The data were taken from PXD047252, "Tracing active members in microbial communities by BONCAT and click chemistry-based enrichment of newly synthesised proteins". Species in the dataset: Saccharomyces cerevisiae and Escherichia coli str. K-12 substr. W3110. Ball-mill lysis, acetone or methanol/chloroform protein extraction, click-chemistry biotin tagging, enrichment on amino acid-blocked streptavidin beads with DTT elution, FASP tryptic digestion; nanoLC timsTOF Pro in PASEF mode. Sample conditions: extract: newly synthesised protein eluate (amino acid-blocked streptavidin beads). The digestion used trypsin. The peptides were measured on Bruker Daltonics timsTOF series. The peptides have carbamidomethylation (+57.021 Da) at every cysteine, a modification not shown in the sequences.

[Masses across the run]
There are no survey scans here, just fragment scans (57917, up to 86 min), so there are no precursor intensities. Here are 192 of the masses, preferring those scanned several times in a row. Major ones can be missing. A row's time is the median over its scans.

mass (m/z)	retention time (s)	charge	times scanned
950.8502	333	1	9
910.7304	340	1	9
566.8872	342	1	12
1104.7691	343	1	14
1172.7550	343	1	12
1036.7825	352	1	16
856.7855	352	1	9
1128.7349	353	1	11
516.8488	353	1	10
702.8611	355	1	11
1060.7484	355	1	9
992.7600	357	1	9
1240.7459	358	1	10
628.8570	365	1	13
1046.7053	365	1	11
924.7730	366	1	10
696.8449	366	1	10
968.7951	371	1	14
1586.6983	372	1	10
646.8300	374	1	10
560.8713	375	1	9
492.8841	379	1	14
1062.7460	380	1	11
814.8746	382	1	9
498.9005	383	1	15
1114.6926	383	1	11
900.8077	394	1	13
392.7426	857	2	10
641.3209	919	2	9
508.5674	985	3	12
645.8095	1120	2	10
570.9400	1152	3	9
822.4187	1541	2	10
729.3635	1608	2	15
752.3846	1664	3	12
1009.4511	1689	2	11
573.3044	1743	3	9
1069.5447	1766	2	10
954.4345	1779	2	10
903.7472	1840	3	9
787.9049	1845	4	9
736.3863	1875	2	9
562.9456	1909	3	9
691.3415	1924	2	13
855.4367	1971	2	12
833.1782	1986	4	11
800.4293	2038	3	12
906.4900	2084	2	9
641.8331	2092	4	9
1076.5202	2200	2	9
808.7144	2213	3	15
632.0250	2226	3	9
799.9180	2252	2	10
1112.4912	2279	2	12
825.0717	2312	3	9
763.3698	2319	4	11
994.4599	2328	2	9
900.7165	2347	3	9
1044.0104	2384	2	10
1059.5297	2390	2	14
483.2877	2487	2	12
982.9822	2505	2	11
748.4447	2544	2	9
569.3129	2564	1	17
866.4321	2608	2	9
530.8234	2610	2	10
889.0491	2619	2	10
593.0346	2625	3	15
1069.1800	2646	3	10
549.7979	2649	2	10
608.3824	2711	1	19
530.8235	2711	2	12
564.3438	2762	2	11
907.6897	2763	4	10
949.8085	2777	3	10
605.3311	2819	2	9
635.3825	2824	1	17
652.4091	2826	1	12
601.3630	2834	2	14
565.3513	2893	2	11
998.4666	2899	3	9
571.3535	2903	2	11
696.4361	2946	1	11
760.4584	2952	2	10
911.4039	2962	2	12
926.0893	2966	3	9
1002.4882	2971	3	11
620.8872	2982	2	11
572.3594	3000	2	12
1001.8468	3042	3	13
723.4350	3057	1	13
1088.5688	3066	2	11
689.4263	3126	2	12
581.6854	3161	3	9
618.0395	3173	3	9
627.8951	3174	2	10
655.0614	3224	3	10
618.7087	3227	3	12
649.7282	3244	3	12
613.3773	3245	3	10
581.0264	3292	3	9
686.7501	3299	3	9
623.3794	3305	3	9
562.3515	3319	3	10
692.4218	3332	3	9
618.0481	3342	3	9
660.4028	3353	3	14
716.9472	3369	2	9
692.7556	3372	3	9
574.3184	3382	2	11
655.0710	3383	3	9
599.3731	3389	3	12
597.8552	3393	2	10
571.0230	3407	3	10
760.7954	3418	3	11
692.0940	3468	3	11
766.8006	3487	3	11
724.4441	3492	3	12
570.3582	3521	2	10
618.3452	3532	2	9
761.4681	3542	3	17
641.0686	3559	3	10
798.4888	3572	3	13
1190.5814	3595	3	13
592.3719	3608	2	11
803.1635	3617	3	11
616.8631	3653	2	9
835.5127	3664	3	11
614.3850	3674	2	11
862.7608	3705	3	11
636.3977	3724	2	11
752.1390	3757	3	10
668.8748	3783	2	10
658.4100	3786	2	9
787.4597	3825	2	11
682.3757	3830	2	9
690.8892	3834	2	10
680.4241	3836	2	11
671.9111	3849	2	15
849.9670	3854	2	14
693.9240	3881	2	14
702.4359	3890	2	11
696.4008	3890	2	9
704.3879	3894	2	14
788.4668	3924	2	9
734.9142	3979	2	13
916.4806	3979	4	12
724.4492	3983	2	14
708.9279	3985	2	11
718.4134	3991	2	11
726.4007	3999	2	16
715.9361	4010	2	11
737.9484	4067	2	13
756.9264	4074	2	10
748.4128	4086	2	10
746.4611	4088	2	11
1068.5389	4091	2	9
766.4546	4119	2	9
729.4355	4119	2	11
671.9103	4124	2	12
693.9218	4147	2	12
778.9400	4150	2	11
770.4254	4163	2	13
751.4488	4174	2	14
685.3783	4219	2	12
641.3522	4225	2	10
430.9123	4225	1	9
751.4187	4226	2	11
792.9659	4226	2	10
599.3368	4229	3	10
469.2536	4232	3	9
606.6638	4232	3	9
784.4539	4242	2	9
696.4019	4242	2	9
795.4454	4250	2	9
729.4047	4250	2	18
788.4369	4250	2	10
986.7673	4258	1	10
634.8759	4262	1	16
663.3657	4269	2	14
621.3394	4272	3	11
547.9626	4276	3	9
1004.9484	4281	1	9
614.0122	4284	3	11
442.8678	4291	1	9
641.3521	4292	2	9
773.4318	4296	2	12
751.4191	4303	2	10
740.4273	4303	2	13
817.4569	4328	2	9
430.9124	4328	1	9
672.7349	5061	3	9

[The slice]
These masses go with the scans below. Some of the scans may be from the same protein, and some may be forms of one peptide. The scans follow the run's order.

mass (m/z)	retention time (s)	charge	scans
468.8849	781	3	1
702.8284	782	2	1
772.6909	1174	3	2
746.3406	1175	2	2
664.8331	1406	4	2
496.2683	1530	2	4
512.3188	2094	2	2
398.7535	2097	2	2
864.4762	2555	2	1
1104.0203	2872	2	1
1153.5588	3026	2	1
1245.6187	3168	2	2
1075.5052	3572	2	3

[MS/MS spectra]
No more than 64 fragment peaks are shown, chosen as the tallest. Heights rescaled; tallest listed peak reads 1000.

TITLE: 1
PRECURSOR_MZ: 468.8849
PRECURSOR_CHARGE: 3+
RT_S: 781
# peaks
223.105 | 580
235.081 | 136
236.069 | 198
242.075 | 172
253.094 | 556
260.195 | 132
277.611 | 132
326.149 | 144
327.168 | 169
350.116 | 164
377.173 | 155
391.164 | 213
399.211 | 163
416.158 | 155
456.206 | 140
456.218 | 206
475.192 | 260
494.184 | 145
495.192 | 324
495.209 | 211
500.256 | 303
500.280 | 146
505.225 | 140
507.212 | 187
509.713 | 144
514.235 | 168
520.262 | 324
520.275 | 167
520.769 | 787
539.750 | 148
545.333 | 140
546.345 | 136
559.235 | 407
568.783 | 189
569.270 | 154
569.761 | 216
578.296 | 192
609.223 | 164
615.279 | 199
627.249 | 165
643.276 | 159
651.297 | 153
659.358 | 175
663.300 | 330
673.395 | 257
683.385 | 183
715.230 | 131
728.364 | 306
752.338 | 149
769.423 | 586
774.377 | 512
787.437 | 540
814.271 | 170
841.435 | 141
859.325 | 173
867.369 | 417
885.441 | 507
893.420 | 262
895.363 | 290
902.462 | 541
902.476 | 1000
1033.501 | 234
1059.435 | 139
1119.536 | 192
Annotation: 260.195 -> y(2)+ +LK, 545.333 -> y(4)+ +RE, 673.395 -> y(5)+ +Q, 787.437 -> y(6)+ +N, 902.476 -> y(7)+ +D, 520.262 -> y(8)++ +H, 769.423 -> y(6)-H2O+, 885.441 -> y(7)-NH3+, 569.270 -> y(9)-NH3++, 715.230 -> b(6)-NH3+, 223.105 -> a(2)+, 495.192 -> int. HDNQ, 514.235 -> int. DNQR
Leading candidate: SYDHDNQRELK (firm)
Protein: Xanthine-guanine phosphoribosyltransferase (gpt, P0A9M6)

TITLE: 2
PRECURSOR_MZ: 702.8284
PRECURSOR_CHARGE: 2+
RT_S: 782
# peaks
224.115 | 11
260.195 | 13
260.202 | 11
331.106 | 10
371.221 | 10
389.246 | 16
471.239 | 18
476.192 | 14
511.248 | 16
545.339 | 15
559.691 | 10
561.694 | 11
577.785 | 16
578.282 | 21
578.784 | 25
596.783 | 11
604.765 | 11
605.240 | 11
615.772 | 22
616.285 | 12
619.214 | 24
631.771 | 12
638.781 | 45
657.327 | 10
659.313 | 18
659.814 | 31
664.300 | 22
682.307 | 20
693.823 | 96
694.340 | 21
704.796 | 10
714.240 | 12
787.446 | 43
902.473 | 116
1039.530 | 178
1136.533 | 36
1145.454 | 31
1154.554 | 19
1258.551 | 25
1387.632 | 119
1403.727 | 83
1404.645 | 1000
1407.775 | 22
Same neutral mass as scan 1, at another charge and at about the same time. Shared peaks include scan 1's y(2)+, y(4)+, y(6)+ and y(7)+.
Annotation: 260.195 -> y(2)+ +LK, 389.246 -> y(3)+ +E, 545.339 -> y(4)+ +R, 787.446 -> y(6)+ +NQ, 902.473 -> y(7)+ +D, 1039.530 -> y(8)+ +H, 1154.554 -> y(9)+ +D, 577.785 -> y(9)++, 659.313 -> y(10)++ +Y, 1145.454 -> b(9)+, 1258.551 -> b(10)+ +L, 1136.533 -> y(9)-H2O+, 714.240 -> b(6)-H2O+, 693.823 -> prec-H2O++, 1404.645 -> prec+, 578.282 -> y(9)++ 13C, 578.784 -> y(9)++ 13C2
Leading candidate: SYDHDNQRELK (firm)
Protein: Xanthine-guanine phosphoribosyltransferase (gpt, P0A9M6)

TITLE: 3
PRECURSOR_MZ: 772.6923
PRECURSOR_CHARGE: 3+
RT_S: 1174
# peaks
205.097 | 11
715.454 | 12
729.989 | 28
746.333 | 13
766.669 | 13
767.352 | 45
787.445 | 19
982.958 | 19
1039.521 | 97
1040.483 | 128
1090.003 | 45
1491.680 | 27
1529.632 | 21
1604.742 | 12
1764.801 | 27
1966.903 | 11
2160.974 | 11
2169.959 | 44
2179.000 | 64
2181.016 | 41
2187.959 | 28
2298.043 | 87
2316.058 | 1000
Against scan 2, the neutral mass is about 911.41 Da heavier. Recurring here: scan 2's y(6)+ and y(8)+. Shifted by that mass: that scan's b(10)+ to 2169.959 (b(18)+ here).
Annotation: 787.445 -> y(6)+, 1039.521 -> y(8)+ +HD, 1491.680 -> y(12)+, 746.333 -> y(12)++, 1604.742 -> y(13)+ +I, 1764.801 -> y(14)+ +C, 982.958 -> y(16)++ +TV, 1040.483 -> y(17)++ +D, 2179.000 -> y(18)+ +V, 1090.003 -> y(18)++, 1529.632 -> b(13)+, 2169.959 -> b(18)+, 2160.974 -> y(18)-H2O+, 2316.058 -> prec+
Leading candidate: HVDTVCISSYDHDNQRELK (firm)
Protein: Xanthine-guanine phosphoribosyltransferase (gpt, P0A9M6)

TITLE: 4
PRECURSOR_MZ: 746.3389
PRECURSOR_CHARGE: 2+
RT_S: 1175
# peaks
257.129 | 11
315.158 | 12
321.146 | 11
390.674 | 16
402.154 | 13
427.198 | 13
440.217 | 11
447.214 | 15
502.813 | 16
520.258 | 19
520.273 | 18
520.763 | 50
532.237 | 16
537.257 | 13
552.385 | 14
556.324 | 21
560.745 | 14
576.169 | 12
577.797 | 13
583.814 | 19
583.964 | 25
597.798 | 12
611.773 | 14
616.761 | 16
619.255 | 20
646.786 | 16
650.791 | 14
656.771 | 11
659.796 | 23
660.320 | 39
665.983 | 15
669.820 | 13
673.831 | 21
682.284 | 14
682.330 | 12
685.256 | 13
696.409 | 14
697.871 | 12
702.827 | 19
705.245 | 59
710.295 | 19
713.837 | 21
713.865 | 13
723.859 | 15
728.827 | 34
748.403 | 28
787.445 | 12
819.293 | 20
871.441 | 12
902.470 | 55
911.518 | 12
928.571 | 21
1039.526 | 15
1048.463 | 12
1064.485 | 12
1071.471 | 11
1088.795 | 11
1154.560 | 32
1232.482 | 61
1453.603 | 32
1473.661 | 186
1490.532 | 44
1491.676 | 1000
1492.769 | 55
Compared with scan 2, this peptide measures about 87.02 Da heavier. The peaks in common include scan 2's y(6)+, y(7)+, y(8)+ and y(9)+. Moved by the same mass, divided by the ion's charge: that scan's b(9)+ to 1232.482 (b(10)+ here), y(10)++ to 702.827 (y(11)++ here).
Annotation: 787.445 -> y(6)+, 902.470 -> y(7)+ +D, 1039.526 -> y(8)+ +H, 520.273 -> y(8)++, 1154.560 -> y(9)+ +D, 702.827 -> y(11)++ +SY, 705.245 -> b(6)+, 819.293 -> b(7)+ +N, 1232.482 -> b(10)+ +QRE, 616.761 -> b(10)++, 650.791 -> y(10)-NH3++, 1491.676 -> prec+
Leading candidate: SSYDHDNQRELK (good)
Protein: Xanthine-guanine phosphoribosyltransferase (gpt, P0A9M6)

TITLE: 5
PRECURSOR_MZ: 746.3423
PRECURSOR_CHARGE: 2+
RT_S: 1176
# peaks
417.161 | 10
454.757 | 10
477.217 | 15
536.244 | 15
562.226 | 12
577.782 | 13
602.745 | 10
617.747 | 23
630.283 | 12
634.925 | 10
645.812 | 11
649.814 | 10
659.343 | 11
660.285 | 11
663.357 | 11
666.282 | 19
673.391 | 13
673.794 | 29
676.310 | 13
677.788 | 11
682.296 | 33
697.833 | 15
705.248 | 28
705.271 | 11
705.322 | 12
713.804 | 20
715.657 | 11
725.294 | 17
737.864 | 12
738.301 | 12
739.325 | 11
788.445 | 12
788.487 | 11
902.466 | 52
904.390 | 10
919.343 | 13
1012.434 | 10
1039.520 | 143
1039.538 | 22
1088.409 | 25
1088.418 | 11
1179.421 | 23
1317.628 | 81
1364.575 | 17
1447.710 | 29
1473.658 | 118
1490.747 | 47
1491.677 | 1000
Same precursor as scan 4 and at about the same time. Shared peaks include scan 4's b(6)+, y(7)+ and y(8)+.
Annotation: 673.391 -> y(5)+, 902.466 -> y(7)+ +DN, 1039.520 -> y(8)+ +H, 577.782 -> y(9)++ +D, 1317.628 -> y(10)+ +Y, 705.248 -> b(6)+, 1491.677 -> prec+
Leading candidate: SSYDHDNQRELK (firm)
Protein: Xanthine-guanine phosphoribosyltransferase (gpt, P0A9M6)

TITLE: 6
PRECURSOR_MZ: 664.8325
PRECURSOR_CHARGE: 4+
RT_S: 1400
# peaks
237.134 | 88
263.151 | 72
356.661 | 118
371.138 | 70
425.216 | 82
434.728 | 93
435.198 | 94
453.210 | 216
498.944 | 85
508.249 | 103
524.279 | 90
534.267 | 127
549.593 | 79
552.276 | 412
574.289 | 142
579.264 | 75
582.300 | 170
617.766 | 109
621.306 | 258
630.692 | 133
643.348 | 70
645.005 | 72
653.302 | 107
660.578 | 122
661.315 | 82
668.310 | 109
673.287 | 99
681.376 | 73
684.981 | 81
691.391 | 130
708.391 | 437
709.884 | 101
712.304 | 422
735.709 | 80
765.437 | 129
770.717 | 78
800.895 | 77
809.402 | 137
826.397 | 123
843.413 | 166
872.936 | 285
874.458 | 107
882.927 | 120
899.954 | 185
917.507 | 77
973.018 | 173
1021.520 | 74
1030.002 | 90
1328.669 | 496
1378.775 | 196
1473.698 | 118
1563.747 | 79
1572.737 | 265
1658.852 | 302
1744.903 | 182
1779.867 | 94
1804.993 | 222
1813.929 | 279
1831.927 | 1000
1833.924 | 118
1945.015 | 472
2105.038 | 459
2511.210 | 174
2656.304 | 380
Against scan 3, this peptide measures about 340.25 Da heavier. Shifted by that mass: that scan's y(12)+ to 1831.927 (y(15)+ here), y(13)+ to 1945.015 (y(16)+ here), y(14)+ to 2105.038 (y(17)+ here).
Annotation: 498.944 -> y(12)+++, 1744.903 -> y(14)+ +SY, 872.936 -> y(14)++, 582.300 -> y(14)+++, 1831.927 -> y(15)+ +S, 1945.015 -> y(16)+ +I, 973.018 -> y(16)++, 2105.038 -> y(17)+ +C, 237.134 -> b(2)+ +HV, 453.210 -> b(4)+ +DT, 552.276 -> b(5)+ +V, 712.304 -> b(6)+ +C, 356.661 -> b(6)++, 681.376 -> y(11)-H2O++, 1813.929 -> y(15)-H2O+, 435.198 -> b(4)-H2O+, 534.267 -> b(5)-H2O+, 425.216 -> a(4)+, 524.279 -> a(5)+, 660.578 -> prec-NH3++++, 1328.669 -> prec++, 2656.304 -> prec+
Leading candidate: HVDTVCISSYDHDNQRELKVLK (good)
Protein: Xanthine-guanine phosphoribosyltransferase (gpt, P0A9M6)

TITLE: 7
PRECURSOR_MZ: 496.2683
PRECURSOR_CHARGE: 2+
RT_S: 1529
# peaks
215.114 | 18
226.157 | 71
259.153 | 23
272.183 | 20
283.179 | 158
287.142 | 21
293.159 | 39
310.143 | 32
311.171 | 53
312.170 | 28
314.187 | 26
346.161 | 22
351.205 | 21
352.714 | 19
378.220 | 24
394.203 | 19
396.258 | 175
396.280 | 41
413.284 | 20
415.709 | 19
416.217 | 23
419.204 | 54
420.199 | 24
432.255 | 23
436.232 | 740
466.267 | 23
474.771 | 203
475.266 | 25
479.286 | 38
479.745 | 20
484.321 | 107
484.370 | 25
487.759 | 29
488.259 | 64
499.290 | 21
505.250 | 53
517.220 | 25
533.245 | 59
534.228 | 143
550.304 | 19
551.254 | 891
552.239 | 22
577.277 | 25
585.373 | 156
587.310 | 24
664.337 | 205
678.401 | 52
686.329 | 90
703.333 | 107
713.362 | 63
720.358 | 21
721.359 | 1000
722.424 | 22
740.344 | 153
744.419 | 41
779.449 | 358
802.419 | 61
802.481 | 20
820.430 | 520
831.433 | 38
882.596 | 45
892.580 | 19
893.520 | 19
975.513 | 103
Annotation: no assignments
Leading candidate: no confident match

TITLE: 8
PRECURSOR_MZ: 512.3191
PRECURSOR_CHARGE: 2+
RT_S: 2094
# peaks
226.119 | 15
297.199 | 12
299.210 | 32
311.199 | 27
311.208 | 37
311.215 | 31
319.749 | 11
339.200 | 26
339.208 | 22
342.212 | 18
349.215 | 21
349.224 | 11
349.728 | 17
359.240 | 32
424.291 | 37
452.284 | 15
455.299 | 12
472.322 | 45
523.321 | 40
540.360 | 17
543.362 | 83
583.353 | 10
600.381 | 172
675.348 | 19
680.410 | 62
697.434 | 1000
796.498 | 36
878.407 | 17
Annotation: 359.240 -> y(3)+ +LAR, 472.322 -> y(4)+ +L, 543.362 -> y(5)+ +A, 600.381 -> y(6)+ +G, 697.434 -> y(7)+ +P, 349.224 -> y(7)++, 796.498 -> y(8)+ +V, 455.299 -> y(9)++ +L, 342.212 -> y(3)-NH3+, 583.353 -> y(6)-NH3+, 680.410 -> y(7)-NH3+, 226.119 -> int. PGA, 339.200 -> int. PGAL, 452.284 -> int. PGALL, 523.321 -> int. PGALLA
Leading candidate: GGLVPGALLAR (firm)
Protein: Xanthine-guanine phosphoribosyltransferase (gpt, P0A9M6)

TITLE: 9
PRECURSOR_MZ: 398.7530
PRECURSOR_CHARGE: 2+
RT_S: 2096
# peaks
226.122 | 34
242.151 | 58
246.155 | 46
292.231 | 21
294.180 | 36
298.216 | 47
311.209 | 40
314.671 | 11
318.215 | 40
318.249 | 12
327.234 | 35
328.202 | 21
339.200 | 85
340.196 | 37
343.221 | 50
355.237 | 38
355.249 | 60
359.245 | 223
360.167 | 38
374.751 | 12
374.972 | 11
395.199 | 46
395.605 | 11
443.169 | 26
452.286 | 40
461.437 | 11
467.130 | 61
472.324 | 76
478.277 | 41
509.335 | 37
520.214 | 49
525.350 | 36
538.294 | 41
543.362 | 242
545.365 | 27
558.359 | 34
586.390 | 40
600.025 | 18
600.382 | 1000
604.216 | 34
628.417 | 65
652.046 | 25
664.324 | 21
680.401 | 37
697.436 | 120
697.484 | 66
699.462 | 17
Relative to scan 8, the neutral mass is about 227.13 Da lighter. The peaks in common include scan 8's y(3)+, y(4)+, y(5)+, y(6)+ and y(7)+.
Annotation: 246.155 -> y(2)+ +AR, 359.245 -> y(3)+ +L, 472.324 -> y(4)+ +L, 543.362 -> y(5)+ +A, 600.382 -> y(6)+ +G, 697.436 -> y(7)+ +P, 242.151 -> int. GAL, 355.237 -> int. GALL, 452.286 -> int. PGALL
Leading candidate: VPGALLAR (firm)
Protein: Xanthine-guanine phosphoribosyltransferase (gpt, P0A9M6)

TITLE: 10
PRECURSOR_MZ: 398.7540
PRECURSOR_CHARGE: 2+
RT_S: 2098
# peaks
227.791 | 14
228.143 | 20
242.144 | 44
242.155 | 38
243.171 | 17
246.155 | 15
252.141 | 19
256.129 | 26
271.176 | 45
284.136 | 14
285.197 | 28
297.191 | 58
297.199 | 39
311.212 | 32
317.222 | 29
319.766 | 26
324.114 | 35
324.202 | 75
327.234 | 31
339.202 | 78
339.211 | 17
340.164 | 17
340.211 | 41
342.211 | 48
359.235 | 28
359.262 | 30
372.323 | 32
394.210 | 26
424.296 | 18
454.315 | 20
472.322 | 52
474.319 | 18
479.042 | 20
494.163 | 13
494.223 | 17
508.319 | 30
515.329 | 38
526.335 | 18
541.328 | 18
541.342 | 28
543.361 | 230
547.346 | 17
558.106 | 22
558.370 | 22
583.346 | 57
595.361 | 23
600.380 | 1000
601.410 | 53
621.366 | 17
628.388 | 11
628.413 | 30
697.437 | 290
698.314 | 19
Same precursor as scan 9 and at about the same time. The peaks in common include scan 9's y(2)+, y(3)+, y(4)+, y(5)+, y(6)+ and y(7)+.
Annotation: 246.155 -> y(2)+ +AR, 359.235 -> y(3)+ +L, 472.322 -> y(4)+ +L, 543.361 -> y(5)+ +A, 600.380 -> y(6)+ +G, 697.437 -> y(7)+ +P, 228.143 -> y(2)-H2O+, 342.211 -> y(3)-NH3+, 454.315 -> y(4)-H2O+, 526.335 -> y(5)-NH3+, 583.346 -> y(6)-NH3+, 339.202 -> int. PGAL
Leading candidate: VPGALLAR (firm)
Protein: Xanthine-guanine phosphoribosyltransferase (gpt, P0A9M6)

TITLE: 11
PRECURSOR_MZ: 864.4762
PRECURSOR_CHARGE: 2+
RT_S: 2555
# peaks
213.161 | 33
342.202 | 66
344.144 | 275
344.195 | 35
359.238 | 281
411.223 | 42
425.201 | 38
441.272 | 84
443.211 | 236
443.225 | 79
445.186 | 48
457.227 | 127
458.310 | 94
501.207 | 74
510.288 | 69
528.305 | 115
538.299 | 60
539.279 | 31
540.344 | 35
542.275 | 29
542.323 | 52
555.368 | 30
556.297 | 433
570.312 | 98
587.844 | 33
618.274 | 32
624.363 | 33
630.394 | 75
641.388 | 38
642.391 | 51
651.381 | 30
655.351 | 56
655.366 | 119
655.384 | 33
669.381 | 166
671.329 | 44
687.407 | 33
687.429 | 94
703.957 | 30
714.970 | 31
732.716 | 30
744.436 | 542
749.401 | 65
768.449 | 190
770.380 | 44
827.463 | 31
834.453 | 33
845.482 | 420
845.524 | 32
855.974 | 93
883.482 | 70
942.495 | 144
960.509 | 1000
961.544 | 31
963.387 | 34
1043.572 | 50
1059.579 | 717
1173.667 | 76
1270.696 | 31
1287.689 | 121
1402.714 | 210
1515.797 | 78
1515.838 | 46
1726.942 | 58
Annotation: 359.238 -> y(3)+ +AIR, 458.310 -> y(4)+ +V, 630.394 -> y(6)+ +TA, 744.436 -> y(8)+ +GG, 845.482 -> y(9)+ +T, 960.509 -> y(10)+ +D, 1059.579 -> y(11)+ +V, 1287.689 -> y(13)+ +DL, 1402.714 -> y(14)+ +D, 1515.797 -> y(15)+ +I, 213.161 -> b(2)+ +IV, 441.272 -> b(4)+ +ID, 556.297 -> b(5)+ +D, 669.381 -> b(6)+ +L, 768.449 -> b(7)+ +V, 883.482 -> b(8)+ +D, 942.495 -> y(10)-H2O+, 749.401 -> y(15)-H2O++, 528.305 -> a(5)+, 641.388 -> a(6)+, 855.974 -> prec-NH3++, 344.144 -> int. IDD, 443.211 -> int. VIDD, 457.227 -> int. IDDL
Leading candidate: IVIDDLVDTGGTAVAIR (firm)
Protein: Xanthine-guanine phosphoribosyltransferase (gpt, P0A9M6)

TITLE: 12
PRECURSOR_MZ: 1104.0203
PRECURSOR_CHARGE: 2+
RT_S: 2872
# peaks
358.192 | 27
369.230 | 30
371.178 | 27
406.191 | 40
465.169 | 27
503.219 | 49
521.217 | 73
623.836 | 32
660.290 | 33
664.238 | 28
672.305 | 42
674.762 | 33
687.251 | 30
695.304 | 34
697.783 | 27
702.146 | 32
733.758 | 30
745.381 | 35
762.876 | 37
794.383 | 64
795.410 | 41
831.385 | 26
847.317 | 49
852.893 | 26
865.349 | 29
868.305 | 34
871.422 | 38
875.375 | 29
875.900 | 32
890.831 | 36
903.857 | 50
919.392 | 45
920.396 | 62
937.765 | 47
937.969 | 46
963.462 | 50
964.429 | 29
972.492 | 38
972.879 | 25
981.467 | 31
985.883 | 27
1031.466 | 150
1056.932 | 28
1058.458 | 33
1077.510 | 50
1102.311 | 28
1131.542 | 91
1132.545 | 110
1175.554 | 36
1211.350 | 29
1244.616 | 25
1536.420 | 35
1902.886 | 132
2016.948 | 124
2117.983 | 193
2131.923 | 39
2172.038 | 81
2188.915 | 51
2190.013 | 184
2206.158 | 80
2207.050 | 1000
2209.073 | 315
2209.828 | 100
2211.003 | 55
Annotation: 406.191 -> y(5)+, 521.217 -> y(6)+ +D, 919.392 -> b(9)+, 1131.542 -> b(11)+ +IV, 1244.616 -> b(12)+ +I, 794.383 -> b(15)++ +DDL, 1902.886 -> b(18)+ +VDT, 2016.948 -> b(20)+ +GG, 2117.983 -> b(21)+ +T, 2207.050 -> prec+, 1132.545 -> b(11)+ 13C
Leading candidate: RAEGDGEGFIVIDDLVDTGGTA (good)
Protein: Xanthine-guanine phosphoribosyltransferase (gpt, P0A9M6)

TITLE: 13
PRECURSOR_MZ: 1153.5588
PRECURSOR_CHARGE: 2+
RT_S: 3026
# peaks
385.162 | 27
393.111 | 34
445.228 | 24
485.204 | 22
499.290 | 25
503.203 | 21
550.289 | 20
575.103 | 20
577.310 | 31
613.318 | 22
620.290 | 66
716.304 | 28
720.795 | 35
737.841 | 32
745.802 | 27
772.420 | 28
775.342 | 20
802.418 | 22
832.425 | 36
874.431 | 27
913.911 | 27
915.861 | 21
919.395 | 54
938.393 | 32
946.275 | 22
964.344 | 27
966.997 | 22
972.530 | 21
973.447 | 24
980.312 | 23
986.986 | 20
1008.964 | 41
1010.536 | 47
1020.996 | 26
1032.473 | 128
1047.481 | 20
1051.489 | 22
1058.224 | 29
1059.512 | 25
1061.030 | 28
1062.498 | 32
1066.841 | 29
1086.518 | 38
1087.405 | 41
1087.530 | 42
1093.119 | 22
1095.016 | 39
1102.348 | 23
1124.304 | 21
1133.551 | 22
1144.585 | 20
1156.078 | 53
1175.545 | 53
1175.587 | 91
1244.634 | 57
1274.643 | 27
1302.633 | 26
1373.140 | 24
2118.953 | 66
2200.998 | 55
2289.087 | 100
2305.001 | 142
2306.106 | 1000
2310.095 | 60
Compared with scan 12, this peptide measures about 99.08 Da heavier. The peaks in common include scan 12's b(9)+ and b(12)+. Shifted by that mass: that scan's y(6)+ to 620.290 (y(7)+ here).
Annotation: 620.290 -> y(7)+, 832.425 -> y(9)+ +LV, 1062.498 -> y(11)+ +DD, 1175.587 -> y(12)+ +I, 1274.643 -> y(13)+ +V, 919.395 -> b(9)+, 1032.473 -> b(10)+ +I, 1244.634 -> b(12)+ +VI, 737.841 -> b(14)++ +DD, 1008.964 -> b(20)++, 1059.512 -> b(21)++ +T, 1095.016 -> b(22)++ +A, 1086.518 -> b(22)-NH3++, 2306.106 -> prec+
Leading candidate: RAEGDGEGFIVIDDLVDTGGTAV (good)
Protein: Xanthine-guanine phosphoribosyltransferase (gpt, P0A9M6)

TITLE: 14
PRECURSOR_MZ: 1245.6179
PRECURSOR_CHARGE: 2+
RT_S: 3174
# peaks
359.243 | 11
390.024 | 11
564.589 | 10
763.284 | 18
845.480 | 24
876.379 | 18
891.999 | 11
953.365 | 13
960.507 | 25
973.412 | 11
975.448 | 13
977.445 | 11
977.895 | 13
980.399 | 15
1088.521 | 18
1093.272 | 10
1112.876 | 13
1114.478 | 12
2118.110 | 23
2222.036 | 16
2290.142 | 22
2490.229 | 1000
Relative to scan 11, the neutral mass is about 762.28 Da heavier. The peaks in common include that scan's y(3)+, y(9)+ and y(10)+. Moved by the same mass: that scan's b(2)+ to 975.448 (b(10)+ here).
Annotation: 359.243 -> y(3)+ +AIR, 845.480 -> y(9)+, 960.507 -> y(10)+ +D, 2118.110 -> y(21)+, 2290.142 -> y(23)+ +GD, 763.284 -> b(8)+, 876.379 -> b(9)+ +I, 975.448 -> b(10)+ +V, 1088.521 -> b(11)+ +I, 2490.229 -> prec+
Leading candidate: AEGDGEGFIVIDDLVDTGGTAVAIR (good)
Protein: Xanthine-guanine phosphoribosyltransferase (gpt, P0A9M6)

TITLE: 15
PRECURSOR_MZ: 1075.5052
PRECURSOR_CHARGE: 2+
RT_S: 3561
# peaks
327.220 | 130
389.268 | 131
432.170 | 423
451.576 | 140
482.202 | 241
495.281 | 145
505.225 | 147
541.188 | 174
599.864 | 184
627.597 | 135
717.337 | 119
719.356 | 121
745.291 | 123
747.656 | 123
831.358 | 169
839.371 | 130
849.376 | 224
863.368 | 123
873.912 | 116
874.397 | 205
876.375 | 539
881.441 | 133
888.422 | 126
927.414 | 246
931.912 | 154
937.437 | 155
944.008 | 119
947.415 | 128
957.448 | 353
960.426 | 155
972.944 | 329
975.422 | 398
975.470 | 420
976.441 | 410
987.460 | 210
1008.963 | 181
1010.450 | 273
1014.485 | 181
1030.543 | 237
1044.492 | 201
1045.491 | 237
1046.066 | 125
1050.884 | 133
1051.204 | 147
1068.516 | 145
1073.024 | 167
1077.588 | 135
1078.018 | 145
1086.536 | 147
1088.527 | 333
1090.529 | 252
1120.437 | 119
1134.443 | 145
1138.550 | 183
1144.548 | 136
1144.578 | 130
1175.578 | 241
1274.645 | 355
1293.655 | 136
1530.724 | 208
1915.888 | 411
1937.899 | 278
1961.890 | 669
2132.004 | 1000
Against scan 13, the neutral mass is about 156.11 Da lighter. Shared peaks include that scan's y(12)+ and y(13)+. Moved by the same mass: scan 13's b(10)+ to 876.375 (b(9)+ here), b(12)+ to 1088.527 (b(11)+ here).
Annotation: 719.356 -> y(8)+, 1175.578 -> y(12)+, 1274.645 -> y(13)+ +V, 876.375 -> b(9)+, 1088.527 -> b(11)+ +VI, 1530.724 -> b(15)+, 1961.890 -> b(20)+, 1044.492 -> y(11)-H2O+, 541.188 -> b(6)-H2O+, 1045.491 -> y(11)-H2O+ 13C
Leading candidate: AEGDGEGFIVIDDLVDTGGTAV (good)
Protein: Xanthine-guanine phosphoribosyltransferase (gpt, P0A9M6)

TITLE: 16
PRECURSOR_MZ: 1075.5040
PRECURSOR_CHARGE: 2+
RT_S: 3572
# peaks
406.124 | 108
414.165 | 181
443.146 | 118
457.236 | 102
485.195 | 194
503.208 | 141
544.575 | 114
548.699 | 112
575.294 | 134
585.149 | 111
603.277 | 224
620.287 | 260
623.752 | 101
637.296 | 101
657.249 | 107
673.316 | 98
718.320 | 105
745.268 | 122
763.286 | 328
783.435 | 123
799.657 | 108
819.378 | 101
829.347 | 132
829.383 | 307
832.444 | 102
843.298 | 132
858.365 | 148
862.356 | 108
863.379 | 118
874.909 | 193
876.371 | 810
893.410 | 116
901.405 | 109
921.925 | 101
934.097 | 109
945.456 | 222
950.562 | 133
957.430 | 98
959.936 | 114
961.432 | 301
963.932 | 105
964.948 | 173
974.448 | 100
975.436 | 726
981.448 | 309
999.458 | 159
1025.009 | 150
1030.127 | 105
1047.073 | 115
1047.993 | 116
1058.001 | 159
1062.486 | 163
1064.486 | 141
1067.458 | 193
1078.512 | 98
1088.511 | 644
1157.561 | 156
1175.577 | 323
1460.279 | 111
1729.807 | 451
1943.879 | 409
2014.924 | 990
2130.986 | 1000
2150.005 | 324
The same precursor as scan 15 and at about the same time. The peaks in common include that scan's b(9)+, b(11)+ and y(12)+.
Annotation: 620.287 -> y(7)+, 832.444 -> y(9)+ +LV, 1062.486 -> y(11)+ +DD, 1175.577 -> y(12)+ +I, 763.286 -> b(8)+, 876.371 -> b(9)+ +I, 975.436 -> b(10)+ +V, 1088.511 -> b(11)+ +I, 1157.561 -> y(12)-H2O+, 745.268 -> b(8)-H2O+, 858.365 -> b(9)-H2O+, 957.430 -> b(10)-H2O+, 1943.879 -> b(20)-H2O+, 2014.924 -> b(21)-H2O+, 2150.005 -> prec+
Leading candidate: AEGDGEGFIVIDDLVDTGGTAV (good)
Protein: Xanthine-guanine phosphoribosyltransferase (gpt, P0A9M6)

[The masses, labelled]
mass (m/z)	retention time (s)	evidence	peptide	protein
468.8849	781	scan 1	SYDHDNQRELK	gpt
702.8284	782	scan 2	SYDHDNQRELK	gpt
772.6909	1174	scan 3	HVDTVCISSYDHDNQRELK	gpt
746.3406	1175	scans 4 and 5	SSYDHDNQRELK	gpt
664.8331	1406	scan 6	HVDTVCISSYDHDNQRELKVLK	gpt
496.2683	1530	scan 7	unknown	-
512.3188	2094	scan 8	GGLVPGALLAR	gpt
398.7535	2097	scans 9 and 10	VPGALLAR	gpt
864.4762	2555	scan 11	IVIDDLVDTGGTAVAIR	gpt
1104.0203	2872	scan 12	RAEGDGEGFIVIDDLVDTGGTA	gpt
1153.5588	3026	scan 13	RAEGDGEGFIVIDDLVDTGGTAV	gpt
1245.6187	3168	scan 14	AEGDGEGFIVIDDLVDTGGTAVAIR	gpt
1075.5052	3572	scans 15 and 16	AEGDGEGFIVIDDLVDTGGTAV	gpt

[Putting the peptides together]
- Scans 1, 2, 3, 4, 5, 6, 8, 9, 10, 11, 12, 13, 14, 15 and 16: 11 peptides of Xanthine-guanine phosphoribosyltransferase (gpt, P0A9M6). These scans cover residues 38-48 and 54-101 of its 152 residues.